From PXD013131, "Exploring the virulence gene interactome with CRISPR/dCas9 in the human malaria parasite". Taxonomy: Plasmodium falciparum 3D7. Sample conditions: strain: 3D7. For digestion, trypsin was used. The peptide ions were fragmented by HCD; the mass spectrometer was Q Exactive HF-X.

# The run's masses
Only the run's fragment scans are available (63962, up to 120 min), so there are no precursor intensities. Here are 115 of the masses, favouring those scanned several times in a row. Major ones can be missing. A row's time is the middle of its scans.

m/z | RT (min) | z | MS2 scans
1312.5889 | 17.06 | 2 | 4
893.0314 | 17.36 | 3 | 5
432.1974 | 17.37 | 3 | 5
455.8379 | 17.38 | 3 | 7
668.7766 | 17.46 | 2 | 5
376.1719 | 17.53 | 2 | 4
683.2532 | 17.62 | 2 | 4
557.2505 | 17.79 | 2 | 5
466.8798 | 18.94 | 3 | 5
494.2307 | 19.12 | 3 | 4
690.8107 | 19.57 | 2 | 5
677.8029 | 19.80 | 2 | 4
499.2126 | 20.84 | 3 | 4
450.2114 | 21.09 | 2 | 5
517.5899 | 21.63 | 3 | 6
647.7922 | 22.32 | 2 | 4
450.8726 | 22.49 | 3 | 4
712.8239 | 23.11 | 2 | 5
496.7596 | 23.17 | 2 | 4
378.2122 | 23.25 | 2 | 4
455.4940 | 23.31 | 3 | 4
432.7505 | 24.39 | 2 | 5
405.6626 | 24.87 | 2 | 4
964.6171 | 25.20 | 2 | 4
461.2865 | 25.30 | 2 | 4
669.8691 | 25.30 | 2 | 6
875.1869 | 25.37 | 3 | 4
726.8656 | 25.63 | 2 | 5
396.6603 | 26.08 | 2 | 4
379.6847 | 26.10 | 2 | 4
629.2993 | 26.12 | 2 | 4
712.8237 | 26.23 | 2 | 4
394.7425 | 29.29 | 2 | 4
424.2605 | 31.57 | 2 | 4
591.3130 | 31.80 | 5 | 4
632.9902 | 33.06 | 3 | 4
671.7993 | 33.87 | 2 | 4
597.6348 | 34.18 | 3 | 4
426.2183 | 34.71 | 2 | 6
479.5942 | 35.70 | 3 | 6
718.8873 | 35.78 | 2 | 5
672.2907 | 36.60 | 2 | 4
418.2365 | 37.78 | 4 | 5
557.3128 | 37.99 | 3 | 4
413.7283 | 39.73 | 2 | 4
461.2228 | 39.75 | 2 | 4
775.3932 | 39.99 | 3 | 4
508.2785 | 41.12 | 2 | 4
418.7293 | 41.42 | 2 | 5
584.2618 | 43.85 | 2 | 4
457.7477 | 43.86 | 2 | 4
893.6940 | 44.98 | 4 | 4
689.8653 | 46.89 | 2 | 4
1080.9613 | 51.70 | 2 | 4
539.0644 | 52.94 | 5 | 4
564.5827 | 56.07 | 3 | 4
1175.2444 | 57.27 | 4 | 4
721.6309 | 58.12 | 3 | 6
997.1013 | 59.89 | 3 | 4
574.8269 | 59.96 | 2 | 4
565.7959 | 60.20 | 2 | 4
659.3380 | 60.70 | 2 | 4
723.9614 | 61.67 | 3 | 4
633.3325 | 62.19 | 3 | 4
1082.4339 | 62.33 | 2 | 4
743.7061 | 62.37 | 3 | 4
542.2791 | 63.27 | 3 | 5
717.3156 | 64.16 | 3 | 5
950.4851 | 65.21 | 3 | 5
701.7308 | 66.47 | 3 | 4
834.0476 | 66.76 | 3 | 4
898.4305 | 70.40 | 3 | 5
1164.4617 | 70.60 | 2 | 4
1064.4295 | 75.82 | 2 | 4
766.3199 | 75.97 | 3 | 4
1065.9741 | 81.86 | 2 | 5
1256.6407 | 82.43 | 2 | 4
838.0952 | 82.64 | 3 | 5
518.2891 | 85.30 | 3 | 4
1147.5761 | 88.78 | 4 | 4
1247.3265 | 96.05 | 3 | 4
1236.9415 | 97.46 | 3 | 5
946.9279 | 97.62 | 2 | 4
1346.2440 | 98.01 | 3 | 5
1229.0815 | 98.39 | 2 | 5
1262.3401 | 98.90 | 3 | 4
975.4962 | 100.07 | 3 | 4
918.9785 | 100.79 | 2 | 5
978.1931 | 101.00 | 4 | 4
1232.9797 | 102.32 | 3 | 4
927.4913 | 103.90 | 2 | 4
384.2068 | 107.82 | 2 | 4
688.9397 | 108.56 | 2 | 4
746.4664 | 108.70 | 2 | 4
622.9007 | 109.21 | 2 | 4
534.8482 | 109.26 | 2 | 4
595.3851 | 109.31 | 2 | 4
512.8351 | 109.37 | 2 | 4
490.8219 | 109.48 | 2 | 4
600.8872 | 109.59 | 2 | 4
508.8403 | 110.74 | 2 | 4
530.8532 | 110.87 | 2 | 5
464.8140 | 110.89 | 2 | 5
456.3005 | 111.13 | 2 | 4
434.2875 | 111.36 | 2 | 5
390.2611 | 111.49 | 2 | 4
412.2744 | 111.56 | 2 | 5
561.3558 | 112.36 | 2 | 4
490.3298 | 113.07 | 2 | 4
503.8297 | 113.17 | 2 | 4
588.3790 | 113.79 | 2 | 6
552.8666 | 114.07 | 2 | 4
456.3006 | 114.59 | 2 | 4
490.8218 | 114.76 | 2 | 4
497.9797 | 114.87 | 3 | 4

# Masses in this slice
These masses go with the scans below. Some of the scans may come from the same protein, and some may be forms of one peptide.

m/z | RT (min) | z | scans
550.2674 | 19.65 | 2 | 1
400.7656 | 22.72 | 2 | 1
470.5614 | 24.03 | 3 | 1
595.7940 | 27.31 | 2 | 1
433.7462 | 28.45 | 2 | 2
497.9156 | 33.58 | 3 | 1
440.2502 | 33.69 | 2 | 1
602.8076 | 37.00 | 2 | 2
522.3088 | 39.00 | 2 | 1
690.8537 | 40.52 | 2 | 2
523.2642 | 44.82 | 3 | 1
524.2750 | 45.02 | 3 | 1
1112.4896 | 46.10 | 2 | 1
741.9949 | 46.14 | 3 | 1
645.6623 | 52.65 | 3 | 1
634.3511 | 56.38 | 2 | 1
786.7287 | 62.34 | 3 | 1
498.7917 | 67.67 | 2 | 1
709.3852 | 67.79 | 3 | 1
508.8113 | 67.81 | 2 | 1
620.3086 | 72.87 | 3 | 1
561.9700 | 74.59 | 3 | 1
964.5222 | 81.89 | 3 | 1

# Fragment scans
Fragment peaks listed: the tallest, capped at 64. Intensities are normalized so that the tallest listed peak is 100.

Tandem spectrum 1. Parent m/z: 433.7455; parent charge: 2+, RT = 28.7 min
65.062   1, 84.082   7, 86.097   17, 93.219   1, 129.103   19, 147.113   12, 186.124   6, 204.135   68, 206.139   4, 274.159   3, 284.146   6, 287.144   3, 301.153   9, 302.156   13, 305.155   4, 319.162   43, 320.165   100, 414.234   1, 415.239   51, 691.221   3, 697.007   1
First choice: not identified

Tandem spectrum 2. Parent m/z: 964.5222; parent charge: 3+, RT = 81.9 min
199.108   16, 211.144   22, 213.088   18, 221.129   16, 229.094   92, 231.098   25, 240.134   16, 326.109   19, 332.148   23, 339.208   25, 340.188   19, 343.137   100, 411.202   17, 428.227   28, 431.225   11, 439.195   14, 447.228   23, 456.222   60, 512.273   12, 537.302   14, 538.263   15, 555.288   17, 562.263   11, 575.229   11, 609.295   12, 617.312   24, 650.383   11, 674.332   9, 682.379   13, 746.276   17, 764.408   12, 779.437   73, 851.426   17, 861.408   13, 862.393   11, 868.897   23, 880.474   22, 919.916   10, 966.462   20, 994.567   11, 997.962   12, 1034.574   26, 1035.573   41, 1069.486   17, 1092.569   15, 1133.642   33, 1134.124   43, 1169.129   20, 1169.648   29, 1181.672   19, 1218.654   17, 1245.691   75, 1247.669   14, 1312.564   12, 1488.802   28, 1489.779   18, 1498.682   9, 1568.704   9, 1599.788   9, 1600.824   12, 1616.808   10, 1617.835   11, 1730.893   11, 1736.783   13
First choice: NNNIVAPTPIQIQGWPIALSGKDM(ox)IGK
Probability: 90%
From: RNA helicase (PF3D7_1445900, Q8IL13)
Fragment ions: 229.094 b2+; 326.109 b3-NH3+; 343.137 b3+; 428.227 a4+; 439.195 b4-NH3+; 447.228 y4-NH3+; 456.222 b4+; 537.302 int. PTPIQ; 538.263 b5-NH3+; 555.288 b5+; 562.263 y5-NH3+; 609.295 b6-NH3+; 764.408 y7+; 851.426 y8+; 1034.574 b10+; 1169.129 y22++; 1218.654 y23++; 1245.691 y12+; 1488.802 y14+; 1599.788 y15-NH3+

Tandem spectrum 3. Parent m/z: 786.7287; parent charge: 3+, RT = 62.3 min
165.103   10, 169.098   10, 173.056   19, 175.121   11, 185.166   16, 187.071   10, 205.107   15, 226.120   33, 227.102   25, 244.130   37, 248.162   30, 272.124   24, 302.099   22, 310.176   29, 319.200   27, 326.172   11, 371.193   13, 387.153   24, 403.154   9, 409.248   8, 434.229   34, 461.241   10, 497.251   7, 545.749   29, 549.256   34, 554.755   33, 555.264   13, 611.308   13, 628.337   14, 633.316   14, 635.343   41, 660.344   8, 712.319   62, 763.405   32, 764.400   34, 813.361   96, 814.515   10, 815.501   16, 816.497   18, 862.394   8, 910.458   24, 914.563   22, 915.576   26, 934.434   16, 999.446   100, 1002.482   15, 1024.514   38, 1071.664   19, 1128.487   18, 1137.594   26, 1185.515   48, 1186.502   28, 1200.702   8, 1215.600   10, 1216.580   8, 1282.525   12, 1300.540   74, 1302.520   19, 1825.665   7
First choice: ENNKQELHDILNFGAPEVYK
Probability: 90%
From: Chromatin remodeling protein (PF3D7_1104200, Q8IIW0)
Fragment ions: 310.176 y2+; 409.248 y3+; 497.251 b8++; 545.749 b9-H2O++; 554.755 b9++; 611.308 b10++; 635.343 y5+; 763.405 y7+; 910.458 y8+; 1024.514 y9+; 1137.594 y10+

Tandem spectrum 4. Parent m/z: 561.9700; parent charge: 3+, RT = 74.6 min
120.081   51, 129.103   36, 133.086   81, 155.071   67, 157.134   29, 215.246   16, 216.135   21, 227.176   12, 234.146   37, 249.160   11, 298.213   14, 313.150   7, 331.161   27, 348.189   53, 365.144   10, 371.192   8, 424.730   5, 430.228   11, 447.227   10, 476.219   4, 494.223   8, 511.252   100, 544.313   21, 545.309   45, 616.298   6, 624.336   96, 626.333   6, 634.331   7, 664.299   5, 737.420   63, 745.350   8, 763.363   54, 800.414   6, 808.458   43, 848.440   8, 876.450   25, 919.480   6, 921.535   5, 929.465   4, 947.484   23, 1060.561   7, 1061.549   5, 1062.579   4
First choice: SKDVFGELALLYNSK
Probability: 99%
From: cAMP-dependent protein kinase regulatory subunit (PF3D7_1223100, Q7KQK0)
Fragment ions: 120.081 F immonium; 129.103 y1-H2O+; 216.135 b2+; 227.176 int. LL; 234.146 y2+; 298.213 int. LAL; 313.150 b3-H2O+; 331.161 b3+; 348.189 y3+; 365.144 int. YNS; 371.192 int. GELA; 430.228 b4+; 447.227 int. FGEL; 494.223 y4-NH3+; 511.252 y4+; 624.336 y5+; 737.420 y6+; 745.350 b7-H2O+; 763.363 b7+; 808.458 y7+; 876.450 b8+; 921.535 y8+; 929.465 b9-H2O+; 947.484 b9+; 1060.561 b10+

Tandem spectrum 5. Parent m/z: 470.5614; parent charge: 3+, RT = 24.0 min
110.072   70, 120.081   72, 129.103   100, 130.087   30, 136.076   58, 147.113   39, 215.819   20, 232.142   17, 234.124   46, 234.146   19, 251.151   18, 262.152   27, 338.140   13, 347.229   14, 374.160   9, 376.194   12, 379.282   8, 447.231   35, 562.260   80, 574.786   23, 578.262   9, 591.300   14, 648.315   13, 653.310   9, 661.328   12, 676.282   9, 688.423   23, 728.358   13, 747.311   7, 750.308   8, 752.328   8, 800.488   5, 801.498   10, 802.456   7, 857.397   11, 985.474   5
First choice: NFYKEHEDISK
Probability: 99%
From: RNA helicase (PF3D7_1445900, Q8IL13)
Fragment ions: 110.072 H immonium; 120.081 F immonium; 129.103 y1-H2O+; 130.087 y1-NH3+; 136.076 Y immonium; 147.113 y1+; 234.124 a2+; 234.146 y2+; 347.229 y3+; 574.786 y9++; 591.300 y5+; 648.315 y10++; 728.358 y6+; 857.397 y7+

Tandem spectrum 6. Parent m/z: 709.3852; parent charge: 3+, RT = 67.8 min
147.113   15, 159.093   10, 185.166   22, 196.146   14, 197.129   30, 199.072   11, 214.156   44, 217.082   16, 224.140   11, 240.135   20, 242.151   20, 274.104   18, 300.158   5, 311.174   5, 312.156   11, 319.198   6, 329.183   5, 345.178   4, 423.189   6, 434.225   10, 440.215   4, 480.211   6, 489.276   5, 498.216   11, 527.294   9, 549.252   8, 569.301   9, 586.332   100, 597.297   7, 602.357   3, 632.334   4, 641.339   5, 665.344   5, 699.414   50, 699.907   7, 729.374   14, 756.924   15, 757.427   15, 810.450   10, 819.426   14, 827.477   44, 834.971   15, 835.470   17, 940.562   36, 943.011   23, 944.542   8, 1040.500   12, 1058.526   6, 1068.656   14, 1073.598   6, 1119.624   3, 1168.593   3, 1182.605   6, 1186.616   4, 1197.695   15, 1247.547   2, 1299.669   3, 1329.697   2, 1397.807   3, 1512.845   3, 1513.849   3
First choice: QLSEGVDSIEKLQLPSNLR
Probability: 99%
From: Chromatin remodeling protein (PF3D7_1104200, Q8IIW0)
Fragment ions: 199.072 int. SE-H2O; 214.156 a2+; 217.082 int. SE; 224.140 b2-H2O+; 242.151 b2+; 274.104 int. SEG; 311.174 b3-H2O+; 312.156 b3-NH3+; 329.183 b3+; 440.215 b4-H2O+; 489.276 y4+; 498.216 b5-NH3+; 569.301 y5-NH3+; 586.332 y5+; 597.297 b6-NH3+; 641.339 b12-H2O++; 699.414 y6+; 756.924 y13++; 757.427 y13++ 13C; 810.450 y7-NH3+; 827.477 y7+; 834.971 y15++; 835.470 y15++ 13C; 940.562 y8+; 943.011 y17++; 1040.500 b10-H2O+; 1068.656 y9+; 1168.593 b11-H2O+; 1186.616 b11+; 1197.695 y10+; 1299.669 b12+; 1397.807 y12+; 1512.845 y13+; 1513.849 y13+ 13C

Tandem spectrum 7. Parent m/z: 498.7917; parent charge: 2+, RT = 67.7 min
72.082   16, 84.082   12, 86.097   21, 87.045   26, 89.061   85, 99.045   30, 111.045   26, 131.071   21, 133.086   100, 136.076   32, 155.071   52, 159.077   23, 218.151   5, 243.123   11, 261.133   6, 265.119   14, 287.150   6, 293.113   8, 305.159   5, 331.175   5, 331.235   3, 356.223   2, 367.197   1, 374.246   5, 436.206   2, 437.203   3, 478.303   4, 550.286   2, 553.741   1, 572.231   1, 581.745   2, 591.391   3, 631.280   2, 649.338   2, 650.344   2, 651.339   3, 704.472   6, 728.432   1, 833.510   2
First choice: YELIFIAK
Probability: 99%
From: Fumarate hydratase (PF3D7_0927300, Q8I2N6)
Fragment ions: 84.082 K-NH3 immonium; 86.097 L/I immonium; 136.076 Y immonium; 218.151 y2+; 265.119 a2+; 293.113 b2+; 331.235 y3+; 478.303 y4+; 591.391 y5+; 704.472 y6+; 833.510 y7+

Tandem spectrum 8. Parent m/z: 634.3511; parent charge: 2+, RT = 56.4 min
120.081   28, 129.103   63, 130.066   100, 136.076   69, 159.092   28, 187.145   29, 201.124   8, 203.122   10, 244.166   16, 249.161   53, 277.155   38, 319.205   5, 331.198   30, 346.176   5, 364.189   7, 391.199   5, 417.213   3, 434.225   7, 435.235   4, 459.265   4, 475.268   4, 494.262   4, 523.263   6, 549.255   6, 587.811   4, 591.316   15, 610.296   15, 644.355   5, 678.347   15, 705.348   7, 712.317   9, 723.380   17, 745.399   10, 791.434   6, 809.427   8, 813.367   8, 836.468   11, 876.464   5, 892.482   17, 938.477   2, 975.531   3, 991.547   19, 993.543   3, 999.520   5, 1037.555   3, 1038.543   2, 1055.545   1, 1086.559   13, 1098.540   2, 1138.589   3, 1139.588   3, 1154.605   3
First choice: IYVTISPYPSK
Probability: 99%
From: Uncharacterized protein (PF3D7_1332200, A0A5K1K8U2)
Fragment ions: 129.103 y1-H2O+; 136.076 Y immonium; 249.161 a2+; 277.155 b2+; 331.198 y3+; 346.176 int. YVT-H2O; 364.189 int. YVT; 459.265 b4-H2O+; 494.262 y4+; 591.316 y5+; 678.347 y6+; 791.434 y7+; 892.482 y8+; 991.547 y9+; 1154.605 y10+

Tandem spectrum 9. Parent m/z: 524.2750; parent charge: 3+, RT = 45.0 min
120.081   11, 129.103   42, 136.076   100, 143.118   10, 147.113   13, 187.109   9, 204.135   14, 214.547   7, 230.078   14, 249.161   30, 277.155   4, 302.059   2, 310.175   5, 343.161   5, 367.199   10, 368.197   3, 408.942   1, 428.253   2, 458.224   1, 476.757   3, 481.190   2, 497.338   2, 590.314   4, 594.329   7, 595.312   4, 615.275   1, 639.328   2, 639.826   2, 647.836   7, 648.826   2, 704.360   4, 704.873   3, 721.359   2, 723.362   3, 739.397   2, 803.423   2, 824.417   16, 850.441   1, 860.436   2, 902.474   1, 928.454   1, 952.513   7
First choice: YLDNLKTEGGIYGK
Probability: 99%
From: Fumarate hydratase (PF3D7_0927300, Q8I2N6)
Fragment ions: 129.103 y1-H2O+; 136.076 Y immonium; 147.113 y1+; 187.109 y2-NH3+; 204.135 y2+; 230.078 int. DN; 249.161 a2+; 277.155 b2+; 343.161 int. LDN; 367.199 y3+; 476.757 y9++; 590.314 y11++; 594.329 y6+; 639.328 y12-NH3++; 639.826 y12-NH3++ 13C; 647.836 y12++; 723.362 y7+; 824.417 y8+; 952.513 y9+

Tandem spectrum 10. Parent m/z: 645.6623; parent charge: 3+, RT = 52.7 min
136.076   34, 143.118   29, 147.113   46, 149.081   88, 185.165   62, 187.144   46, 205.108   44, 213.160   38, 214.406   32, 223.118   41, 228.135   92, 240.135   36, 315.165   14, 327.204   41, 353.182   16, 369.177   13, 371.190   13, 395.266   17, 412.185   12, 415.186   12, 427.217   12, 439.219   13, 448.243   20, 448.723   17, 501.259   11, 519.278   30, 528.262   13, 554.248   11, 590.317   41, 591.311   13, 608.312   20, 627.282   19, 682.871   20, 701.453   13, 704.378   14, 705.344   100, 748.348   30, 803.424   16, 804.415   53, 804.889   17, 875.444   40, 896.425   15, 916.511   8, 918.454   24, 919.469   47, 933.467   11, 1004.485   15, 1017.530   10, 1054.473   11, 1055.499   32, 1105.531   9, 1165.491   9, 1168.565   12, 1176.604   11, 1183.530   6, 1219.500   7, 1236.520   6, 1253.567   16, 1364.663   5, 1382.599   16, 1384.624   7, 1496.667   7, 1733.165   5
First choice: INVLIEAQNEEKDYEK
Probability: 99%
From: Chromatin remodeling protein (PF3D7_1104200, Q8IIW0)
Fragment ions: 136.076 Y immonium; 147.113 y1+; 228.135 b2+; 327.204 b3+; 439.219 y3+; 554.248 y4+; 627.282 y10++; 748.348 y12++; 804.889 y13++; 1054.473 y8+; 1165.491 y9-NH3+; 1253.567 y10+; 1382.599 y11+

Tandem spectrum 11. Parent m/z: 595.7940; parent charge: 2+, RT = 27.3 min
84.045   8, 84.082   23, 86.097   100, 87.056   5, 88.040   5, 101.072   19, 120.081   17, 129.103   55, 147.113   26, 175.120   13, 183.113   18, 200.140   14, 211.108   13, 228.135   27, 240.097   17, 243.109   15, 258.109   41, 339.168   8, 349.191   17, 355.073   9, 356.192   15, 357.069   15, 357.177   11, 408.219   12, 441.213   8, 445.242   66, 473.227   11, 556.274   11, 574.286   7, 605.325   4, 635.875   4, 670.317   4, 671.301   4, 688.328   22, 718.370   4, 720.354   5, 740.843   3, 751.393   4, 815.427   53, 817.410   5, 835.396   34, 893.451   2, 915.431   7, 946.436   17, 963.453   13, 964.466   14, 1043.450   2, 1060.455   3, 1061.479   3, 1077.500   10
First choice: INQFNEPNSK
Probability: 99%
From: Chromatin remodeling protein (PF3D7_1104200, Q8IIW0)
Fragment ions: 84.045 E-H2O immonium; 84.082 K-NH3 immonium; 86.097 L/I immonium; 87.056 N immonium; 101.072 Q immonium; 120.081 F immonium; 129.103 y1-H2O+; 147.113 y1+; 200.140 a2+; 211.108 b2-NH3+; 228.135 b2+; 243.109 int. NQ; 339.168 b3-NH3+; 356.192 b3+; 445.242 y4+; 473.227 y8-H2O++; 556.274 y5-H2O+; 574.286 y5+; 670.317 y6-H2O+; 671.301 y6-NH3+; 688.328 y6+; 835.396 y7+; 946.436 y8-NH3+; 963.453 y8+; 1077.500 y9+

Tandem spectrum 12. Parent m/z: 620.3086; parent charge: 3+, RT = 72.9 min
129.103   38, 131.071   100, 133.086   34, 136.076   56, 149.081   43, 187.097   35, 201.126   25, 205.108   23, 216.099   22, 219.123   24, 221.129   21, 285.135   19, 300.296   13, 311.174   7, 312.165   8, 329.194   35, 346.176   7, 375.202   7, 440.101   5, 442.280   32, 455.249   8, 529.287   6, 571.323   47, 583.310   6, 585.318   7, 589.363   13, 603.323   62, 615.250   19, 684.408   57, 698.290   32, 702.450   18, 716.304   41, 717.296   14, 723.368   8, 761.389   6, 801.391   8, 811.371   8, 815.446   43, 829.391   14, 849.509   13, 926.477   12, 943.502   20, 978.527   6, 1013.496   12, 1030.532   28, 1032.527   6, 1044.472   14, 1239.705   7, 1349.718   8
First choice: HFNTDTISQMLEIGPR
Probability: 99%
From: BRIX domain, putative (PF3D7_0819100, Q8IB26)
Fragment ions: 201.126 int. IS; 216.099 int. NT; 285.135 b2+; 312.165 y3-NH3+; 329.194 y3+; 442.280 y4+; 571.323 y5+; 615.250 b5+; 684.408 y6+; 698.290 b6-H2O+; 716.304 b6+; 801.391 a7+; 811.371 b7-H2O+; 815.446 y7+; 829.391 b7+; 926.477 y8-NH3+; 943.502 y8+; 1013.496 y9-NH3+; 1030.532 y9+; 1044.472 b9+

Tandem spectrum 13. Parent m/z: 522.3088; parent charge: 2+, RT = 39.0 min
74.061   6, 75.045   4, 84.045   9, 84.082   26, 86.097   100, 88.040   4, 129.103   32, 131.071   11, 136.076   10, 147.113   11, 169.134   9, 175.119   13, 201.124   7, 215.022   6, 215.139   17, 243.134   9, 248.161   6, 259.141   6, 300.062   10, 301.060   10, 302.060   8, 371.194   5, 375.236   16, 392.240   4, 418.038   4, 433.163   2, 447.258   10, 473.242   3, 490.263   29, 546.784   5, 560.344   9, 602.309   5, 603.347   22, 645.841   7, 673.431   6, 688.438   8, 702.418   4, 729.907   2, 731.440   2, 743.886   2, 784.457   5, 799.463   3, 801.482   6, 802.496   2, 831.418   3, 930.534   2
First choice: LEQLLAQTK
Probability: 99%
From: Chromatin remodeling protein (PF3D7_1104200, Q8IIW0)
Fragment ions: 74.061 T immonium; 84.045 E-H2O immonium; 84.082 K-NH3 immonium; 86.097 L/I immonium; 129.103 y1-H2O+; 147.113 y1+; 215.139 a2+; 243.134 b2+; 248.161 y2+; 371.194 b3+; 392.240 y7-H2O++; 447.258 y4+; 560.344 y5+; 673.431 y6+; 784.457 y7-NH3+; 801.482 y7+; 930.534 y8+

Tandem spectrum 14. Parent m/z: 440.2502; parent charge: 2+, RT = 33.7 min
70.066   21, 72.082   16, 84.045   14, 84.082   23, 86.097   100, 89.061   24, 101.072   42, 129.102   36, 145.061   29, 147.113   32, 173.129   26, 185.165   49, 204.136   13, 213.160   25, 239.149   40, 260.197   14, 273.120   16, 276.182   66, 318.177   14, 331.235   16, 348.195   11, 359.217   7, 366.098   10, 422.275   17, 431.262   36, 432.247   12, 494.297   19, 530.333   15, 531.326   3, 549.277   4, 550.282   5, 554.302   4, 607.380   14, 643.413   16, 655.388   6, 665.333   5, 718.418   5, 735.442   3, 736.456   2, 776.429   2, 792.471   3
First choice: SGQIYALK
Probability: 99%
From: RNA helicase (PF3D7_1445900, Q8IL13)
Fragment ions: 84.045 Q-NH3 immonium; 84.082 K-NH3 immonium; 86.097 L/I immonium; 101.072 Q immonium; 129.102 y1-H2O+; 145.061 b2+; 147.113 y1+; 260.197 y2+; 273.120 b3+; 331.235 y3+; 348.195 int. IYA; 494.297 y4+; 607.380 y5+; 718.418 y6-NH3+; 735.442 y6+; 792.471 y7+

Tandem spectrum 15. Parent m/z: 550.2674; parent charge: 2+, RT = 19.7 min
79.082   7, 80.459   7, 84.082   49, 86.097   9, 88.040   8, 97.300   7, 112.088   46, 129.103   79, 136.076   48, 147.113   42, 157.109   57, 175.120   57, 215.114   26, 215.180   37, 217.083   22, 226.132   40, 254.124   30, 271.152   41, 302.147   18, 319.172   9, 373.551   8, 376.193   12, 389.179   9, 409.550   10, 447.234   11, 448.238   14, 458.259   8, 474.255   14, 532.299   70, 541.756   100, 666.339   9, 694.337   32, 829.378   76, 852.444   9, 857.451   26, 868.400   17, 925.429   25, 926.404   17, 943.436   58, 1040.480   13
First choice: RNPYYSSGR
Probability: 99%
From: RNA helicase (PF3D7_1445900, Q8IL13)
Fragment ions: 112.088 R-NH3 immonium; 136.076 Y immonium; 157.109 y1-H2O+; 175.120 y1+; 215.114 y2-NH3+; 254.124 b2-NH3+; 271.152 b2+; 302.147 y3-NH3+; 319.172 y3+; 389.179 y4-NH3+; 541.756 p-NH3++; 666.339 a5+; 694.337 b5+; 829.378 y7+; 868.400 b7+; 925.429 b8+; 926.404 y8-NH3+; 943.436 y8+

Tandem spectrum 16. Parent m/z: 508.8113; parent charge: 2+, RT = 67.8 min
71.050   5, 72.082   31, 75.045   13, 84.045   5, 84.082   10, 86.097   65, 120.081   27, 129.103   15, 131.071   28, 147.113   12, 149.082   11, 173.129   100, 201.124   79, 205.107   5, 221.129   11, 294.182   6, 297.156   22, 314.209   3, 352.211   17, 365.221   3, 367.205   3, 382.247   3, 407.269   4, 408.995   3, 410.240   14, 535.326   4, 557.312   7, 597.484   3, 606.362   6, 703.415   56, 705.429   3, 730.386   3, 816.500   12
First choice: SILPAQLFK
Probability: 99%
From: Uncharacterized protein (PF3D7_1332200, A0A5K1K8U2)
Fragment ions: 84.045 Q-NH3 immonium; 84.082 K-NH3 immonium; 86.097 L/I immonium; 120.081 F immonium; 129.103 y1-H2O+; 147.113 y1+; 173.129 a2+; 201.124 b2+; 294.182 y2+; 297.156 int. PAQ; 314.209 b3+; 352.211 y6++; 407.269 y3+; 410.240 int. LPAQ; 535.326 y4+; 557.312 int. PAQLF; 606.362 y5+; 703.415 y6+; 705.429 b7-H2O+; 816.500 y7+

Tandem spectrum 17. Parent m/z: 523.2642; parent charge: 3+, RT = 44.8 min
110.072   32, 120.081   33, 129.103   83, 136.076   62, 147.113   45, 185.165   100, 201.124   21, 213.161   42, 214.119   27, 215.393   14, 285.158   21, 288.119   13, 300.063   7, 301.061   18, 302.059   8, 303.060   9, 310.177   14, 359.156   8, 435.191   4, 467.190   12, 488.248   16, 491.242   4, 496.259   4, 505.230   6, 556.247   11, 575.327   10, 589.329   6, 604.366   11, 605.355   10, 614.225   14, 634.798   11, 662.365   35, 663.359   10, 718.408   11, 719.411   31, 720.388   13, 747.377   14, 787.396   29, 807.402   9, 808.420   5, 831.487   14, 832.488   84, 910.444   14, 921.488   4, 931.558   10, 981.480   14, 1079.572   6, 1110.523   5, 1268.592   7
First choice: LSVSAEAYGDWNKK
Probability: 99%
From: cAMP-dependent protein kinase regulatory subunit (PF3D7_1223100, Q7KQK0)
Fragment ions: 129.103 y1-H2O+; 136.076 Y immonium; 147.113 y1+; 201.124 b2+; 288.119 int. SAE; 359.156 int. SAEA; 435.191 int. AEAY; 491.242 y8++; 575.327 y4+; 634.798 y11++; 747.377 y6+; 910.444 y7+; 981.480 y8+; 1110.523 y9+; 1268.592 y11+

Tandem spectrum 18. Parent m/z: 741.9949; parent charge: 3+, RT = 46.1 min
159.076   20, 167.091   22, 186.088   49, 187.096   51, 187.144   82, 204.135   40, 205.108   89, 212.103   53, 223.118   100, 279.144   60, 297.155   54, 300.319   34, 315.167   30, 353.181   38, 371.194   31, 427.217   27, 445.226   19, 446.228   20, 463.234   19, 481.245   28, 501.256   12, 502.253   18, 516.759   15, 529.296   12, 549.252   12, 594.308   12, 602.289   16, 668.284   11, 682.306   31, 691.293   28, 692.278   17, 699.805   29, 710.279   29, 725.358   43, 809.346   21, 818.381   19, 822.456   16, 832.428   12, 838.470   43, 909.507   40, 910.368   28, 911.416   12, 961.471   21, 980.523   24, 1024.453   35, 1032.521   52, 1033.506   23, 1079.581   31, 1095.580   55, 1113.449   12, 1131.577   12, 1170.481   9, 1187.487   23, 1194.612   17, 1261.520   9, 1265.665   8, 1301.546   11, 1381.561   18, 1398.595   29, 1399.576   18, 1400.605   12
First choice: ANYGTGYVPNYNNNSNNYGK
Probability: 90%
From: RNA helicase (PF3D7_1445900, Q8IL13)
Fragment ions: 186.088 b2+; 204.135 y2+; 481.245 y4+; 682.306 y6+; 691.293 y12-NH3++; 699.805 y12++; 710.279 b7-NH3+; 809.346 b8-NH3+; 1024.453 y9+; 1170.481 y10-NH3+; 1187.487 y10+; 1301.546 y11+; 1381.561 y12-NH3+; 1398.595 y12+

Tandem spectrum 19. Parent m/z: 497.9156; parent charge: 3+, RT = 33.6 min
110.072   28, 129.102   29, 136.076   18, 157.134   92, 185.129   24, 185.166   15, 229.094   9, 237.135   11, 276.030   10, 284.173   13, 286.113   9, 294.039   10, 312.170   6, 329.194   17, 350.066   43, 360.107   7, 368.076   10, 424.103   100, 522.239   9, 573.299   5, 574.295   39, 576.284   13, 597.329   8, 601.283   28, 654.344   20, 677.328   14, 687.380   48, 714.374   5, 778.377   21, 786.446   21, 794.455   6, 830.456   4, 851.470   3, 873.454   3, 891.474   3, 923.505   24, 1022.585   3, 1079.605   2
First choice: KDEDILTTYEHK
Probability: 90%
From: Fumarate hydratase (PF3D7_0927300, Q8I2N6)
Fragment ions: 110.072 H immonium; 129.102 y1-H2O+; 136.076 Y immonium; 284.173 y2+; 360.107 int. DED; 576.284 y4+; 601.283 b5+; 677.328 y5+; 714.374 b6+; 778.377 y6+; 873.454 y7-H2O+; 891.474 y7+

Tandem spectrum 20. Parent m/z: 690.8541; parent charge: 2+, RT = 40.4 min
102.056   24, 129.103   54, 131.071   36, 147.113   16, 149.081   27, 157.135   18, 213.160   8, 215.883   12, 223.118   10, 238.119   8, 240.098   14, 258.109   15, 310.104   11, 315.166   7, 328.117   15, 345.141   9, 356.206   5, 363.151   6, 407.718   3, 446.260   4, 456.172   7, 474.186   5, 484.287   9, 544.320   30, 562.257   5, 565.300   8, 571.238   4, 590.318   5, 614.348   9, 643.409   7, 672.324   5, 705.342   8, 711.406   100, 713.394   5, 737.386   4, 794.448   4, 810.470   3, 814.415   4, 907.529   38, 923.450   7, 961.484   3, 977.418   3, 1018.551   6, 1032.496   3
First choice: ESEQPVPPQLEK
Probability: 90%
From: RNA helicase (PF3D7_1445900, Q8IL13)
Fragment ions: 102.056 a1+; 129.103 y1-H2O+; 147.113 y1+; 328.117 b3-H2O+; 345.141 int. SEQ; 356.206 y6++; 456.172 b4-H2O+; 474.186 b4+; 565.300 int. PPQLE; 571.238 b5+; 614.348 y5+; 711.406 y6+; 810.470 y7+; 907.529 y8+; 1018.551 y9-NH3+

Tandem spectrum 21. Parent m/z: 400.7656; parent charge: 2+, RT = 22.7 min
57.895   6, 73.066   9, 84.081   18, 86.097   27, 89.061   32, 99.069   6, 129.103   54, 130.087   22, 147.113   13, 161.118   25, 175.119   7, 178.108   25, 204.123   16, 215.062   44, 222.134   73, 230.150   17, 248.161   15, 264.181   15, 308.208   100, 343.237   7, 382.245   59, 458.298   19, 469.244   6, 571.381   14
First choice: TKIPITK
Probability: 95%
From: cAMP-dependent protein kinase regulatory subunit (PF3D7_1223100, Q7KQK0)
Fragment ions: 84.081 K-NH3 immonium; 86.097 L/I immonium; 129.103 y1-H2O+; 130.087 y1-NH3+; 147.113 y1+; 230.150 b2+; 248.161 y2+; 343.237 b3+; 458.298 y4+; 571.381 y5+

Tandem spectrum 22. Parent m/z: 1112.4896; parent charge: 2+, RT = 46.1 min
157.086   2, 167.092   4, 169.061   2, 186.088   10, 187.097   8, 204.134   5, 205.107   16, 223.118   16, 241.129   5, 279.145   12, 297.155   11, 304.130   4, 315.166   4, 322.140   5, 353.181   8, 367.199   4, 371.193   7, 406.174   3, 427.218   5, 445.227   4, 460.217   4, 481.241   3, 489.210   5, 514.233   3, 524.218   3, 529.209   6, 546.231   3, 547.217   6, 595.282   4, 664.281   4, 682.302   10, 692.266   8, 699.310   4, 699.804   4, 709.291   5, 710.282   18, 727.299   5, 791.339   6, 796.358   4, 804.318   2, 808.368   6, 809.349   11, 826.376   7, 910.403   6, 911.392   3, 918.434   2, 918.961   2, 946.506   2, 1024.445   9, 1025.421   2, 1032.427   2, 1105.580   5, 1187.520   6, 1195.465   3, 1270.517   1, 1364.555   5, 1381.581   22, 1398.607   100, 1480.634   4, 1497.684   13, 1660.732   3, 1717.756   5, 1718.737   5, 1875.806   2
The same neutral mass as scan 18, in a different charge state and at about the same time. Recurring here: scan 18's b2+, y2+, y4+, y9+, y12+ and y12++.
First choice: ANYGTGYVPNYNNNSNNYGK
Probability: 99%
From: RNA helicase (PF3D7_1445900, Q8IL13)
Fragment ions: 169.061 b2-NH3+; 186.088 b2+; 204.134 y2+; 304.130 int. YGT-H2O; 322.140 int. YGT; 367.199 y3+; 406.174 b4+; 481.241 y4+; 489.210 b5-H2O+; 546.231 b6-H2O+; 547.217 b6-NH3+; 595.282 y5+; 699.310 a7+; 699.804 y12++; 709.291 b7-H2O+; 710.282 b7-NH3+; 727.299 b7+; 796.358 y7+; 808.368 b8-H2O+; 809.349 b8-NH3+; 826.376 b8+; 910.403 y8+; 1024.445 y9+; 1187.520 y10+; 1381.581 y12-NH3+; 1398.607 y12+; 1480.634 y13-NH3+; 1497.684 y13+; 1660.732 y14+; 1717.756 y15+; 1875.806 y17+

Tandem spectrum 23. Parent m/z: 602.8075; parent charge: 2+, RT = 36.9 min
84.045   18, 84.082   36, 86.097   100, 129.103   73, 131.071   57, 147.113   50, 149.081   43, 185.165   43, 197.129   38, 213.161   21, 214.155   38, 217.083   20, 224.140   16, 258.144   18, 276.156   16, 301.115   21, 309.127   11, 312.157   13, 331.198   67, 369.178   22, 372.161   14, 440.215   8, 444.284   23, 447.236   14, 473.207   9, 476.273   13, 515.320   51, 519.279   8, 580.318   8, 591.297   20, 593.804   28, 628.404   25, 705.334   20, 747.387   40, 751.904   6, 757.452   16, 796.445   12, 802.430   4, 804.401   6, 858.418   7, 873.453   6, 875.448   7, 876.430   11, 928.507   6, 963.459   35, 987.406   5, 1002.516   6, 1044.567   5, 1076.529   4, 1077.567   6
First choice: QLSEGVDSIEK
Probability: 99%
From: Chromatin remodeling protein (PF3D7_1104200, Q8IIW0)
Fragment ions: 84.045 E-H2O immonium; 84.082 K-NH3 immonium; 86.097 L/I immonium; 129.103 y1-H2O+; 147.113 y1+; 214.155 a2+; 224.140 b2-H2O+; 258.144 y2-H2O+; 276.156 y2+; 312.157 b3-NH3+; 440.215 b4-H2O+; 476.273 y4+; 591.297 y5+; 593.804 p-H2O++; 747.387 y7+; 858.418 y8-H2O+; 876.430 y8+; 963.459 y9+; 1076.529 y10+

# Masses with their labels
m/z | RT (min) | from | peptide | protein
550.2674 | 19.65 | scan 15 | RNPYYSSGR | RNA helicase (Q8IL13)
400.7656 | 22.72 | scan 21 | TKIPITK | cAMP-dependent protein kinase regulatory subunit (Q7KQK0)
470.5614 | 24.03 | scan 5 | NFYKEHEDISK | RNA helicase (Q8IL13)
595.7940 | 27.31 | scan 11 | INQFNEPNSK | Chromatin remodeling protein (Q8IIW0)
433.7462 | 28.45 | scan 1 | unknown | -
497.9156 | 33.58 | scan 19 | KDEDILTTYEHK | Fumarate hydratase (Q8I2N6)
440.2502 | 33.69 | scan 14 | SGQIYALK | RNA helicase (Q8IL13)
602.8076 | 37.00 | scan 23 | QLSEGVDSIEK | Chromatin remodeling protein (Q8IIW0)
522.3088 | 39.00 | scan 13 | LEQLLAQTK | Chromatin remodeling protein (Q8IIW0)
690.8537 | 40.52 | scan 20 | ESEQPVPPQLEK | RNA helicase (Q8IL13)
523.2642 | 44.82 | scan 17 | LSVSAEAYGDWNKK | cAMP-dependent protein kinase regulatory subunit (Q7KQK0)
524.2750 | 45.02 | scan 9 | YLDNLKTEGGIYGK | Fumarate hydratase (Q8I2N6)
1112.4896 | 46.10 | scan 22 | ANYGTGYVPNYNNNSNNYGK | RNA helicase (Q8IL13)
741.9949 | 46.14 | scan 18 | ANYGTGYVPNYNNNSNNYGK | RNA helicase (Q8IL13)
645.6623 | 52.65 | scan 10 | INVLIEAQNEEKDYEK | Chromatin remodeling protein (Q8IIW0)
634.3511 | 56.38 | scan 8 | IYVTISPYPSK | Uncharacterized protein (A0A5K1K8U2)
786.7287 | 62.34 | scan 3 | ENNKQELHDILNFGAPEVYK | Chromatin remodeling protein (Q8IIW0)
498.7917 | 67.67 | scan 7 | YELIFIAK | Fumarate hydratase (Q8I2N6)
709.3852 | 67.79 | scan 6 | QLSEGVDSIEKLQLPSNLR | Chromatin remodeling protein (Q8IIW0)
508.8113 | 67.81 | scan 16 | SILPAQLFK | Uncharacterized protein (A0A5K1K8U2)
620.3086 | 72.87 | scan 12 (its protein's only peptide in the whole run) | HFNTDTISQMLEIGPR | BRIX domain, putative (Q8IB26) (rests on one peptide)
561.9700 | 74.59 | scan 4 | SKDVFGELALLYNSK | cAMP-dependent protein kinase regulatory subunit (Q7KQK0)
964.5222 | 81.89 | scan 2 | NNNIVAPTPIQIQGWPIALSGKDM(ox)IGK | RNA helicase (Q8IL13)

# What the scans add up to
- Scans 2, 5, 14, 15, 18, 20 and 22: 6 peptides of RNA helicase (PF3D7_1445900, Q8IL13). These scans cover residues 38-57, 75-85, 130-156, 227-234, 481-492 and 503-511 of its 527 residues.
- Scans 3, 6, 10, 11, 13 and 23: 6 peptides of Chromatin remodeling protein (PF3D7_1104200, Q8IIW0). These scans cover residues 255-263, 685-694, 787-806, 995-1010 and 1297-1315 of its 1426 residues.
- Scans 4, 17 and 21: 3 peptides of cAMP-dependent protein kinase regulatory subunit (PF3D7_1223100, Q7KQK0). These scans cover residues 74-80, 148-161 and 253-267 of its 441 residues.
- Scans 7, 9 and 19: 3 peptides of Fumarate hydratase (PF3D7_0927300, Q8I2N6). These scans cover residues 200-211, 316-323 and 390-403 of its 681 residues.
- Scans 8 and 16: 2 peptides of Uncharacterized protein (PF3D7_1332200, A0A5K1K8U2). These scans cover residues 451-470 of its 1001 residues.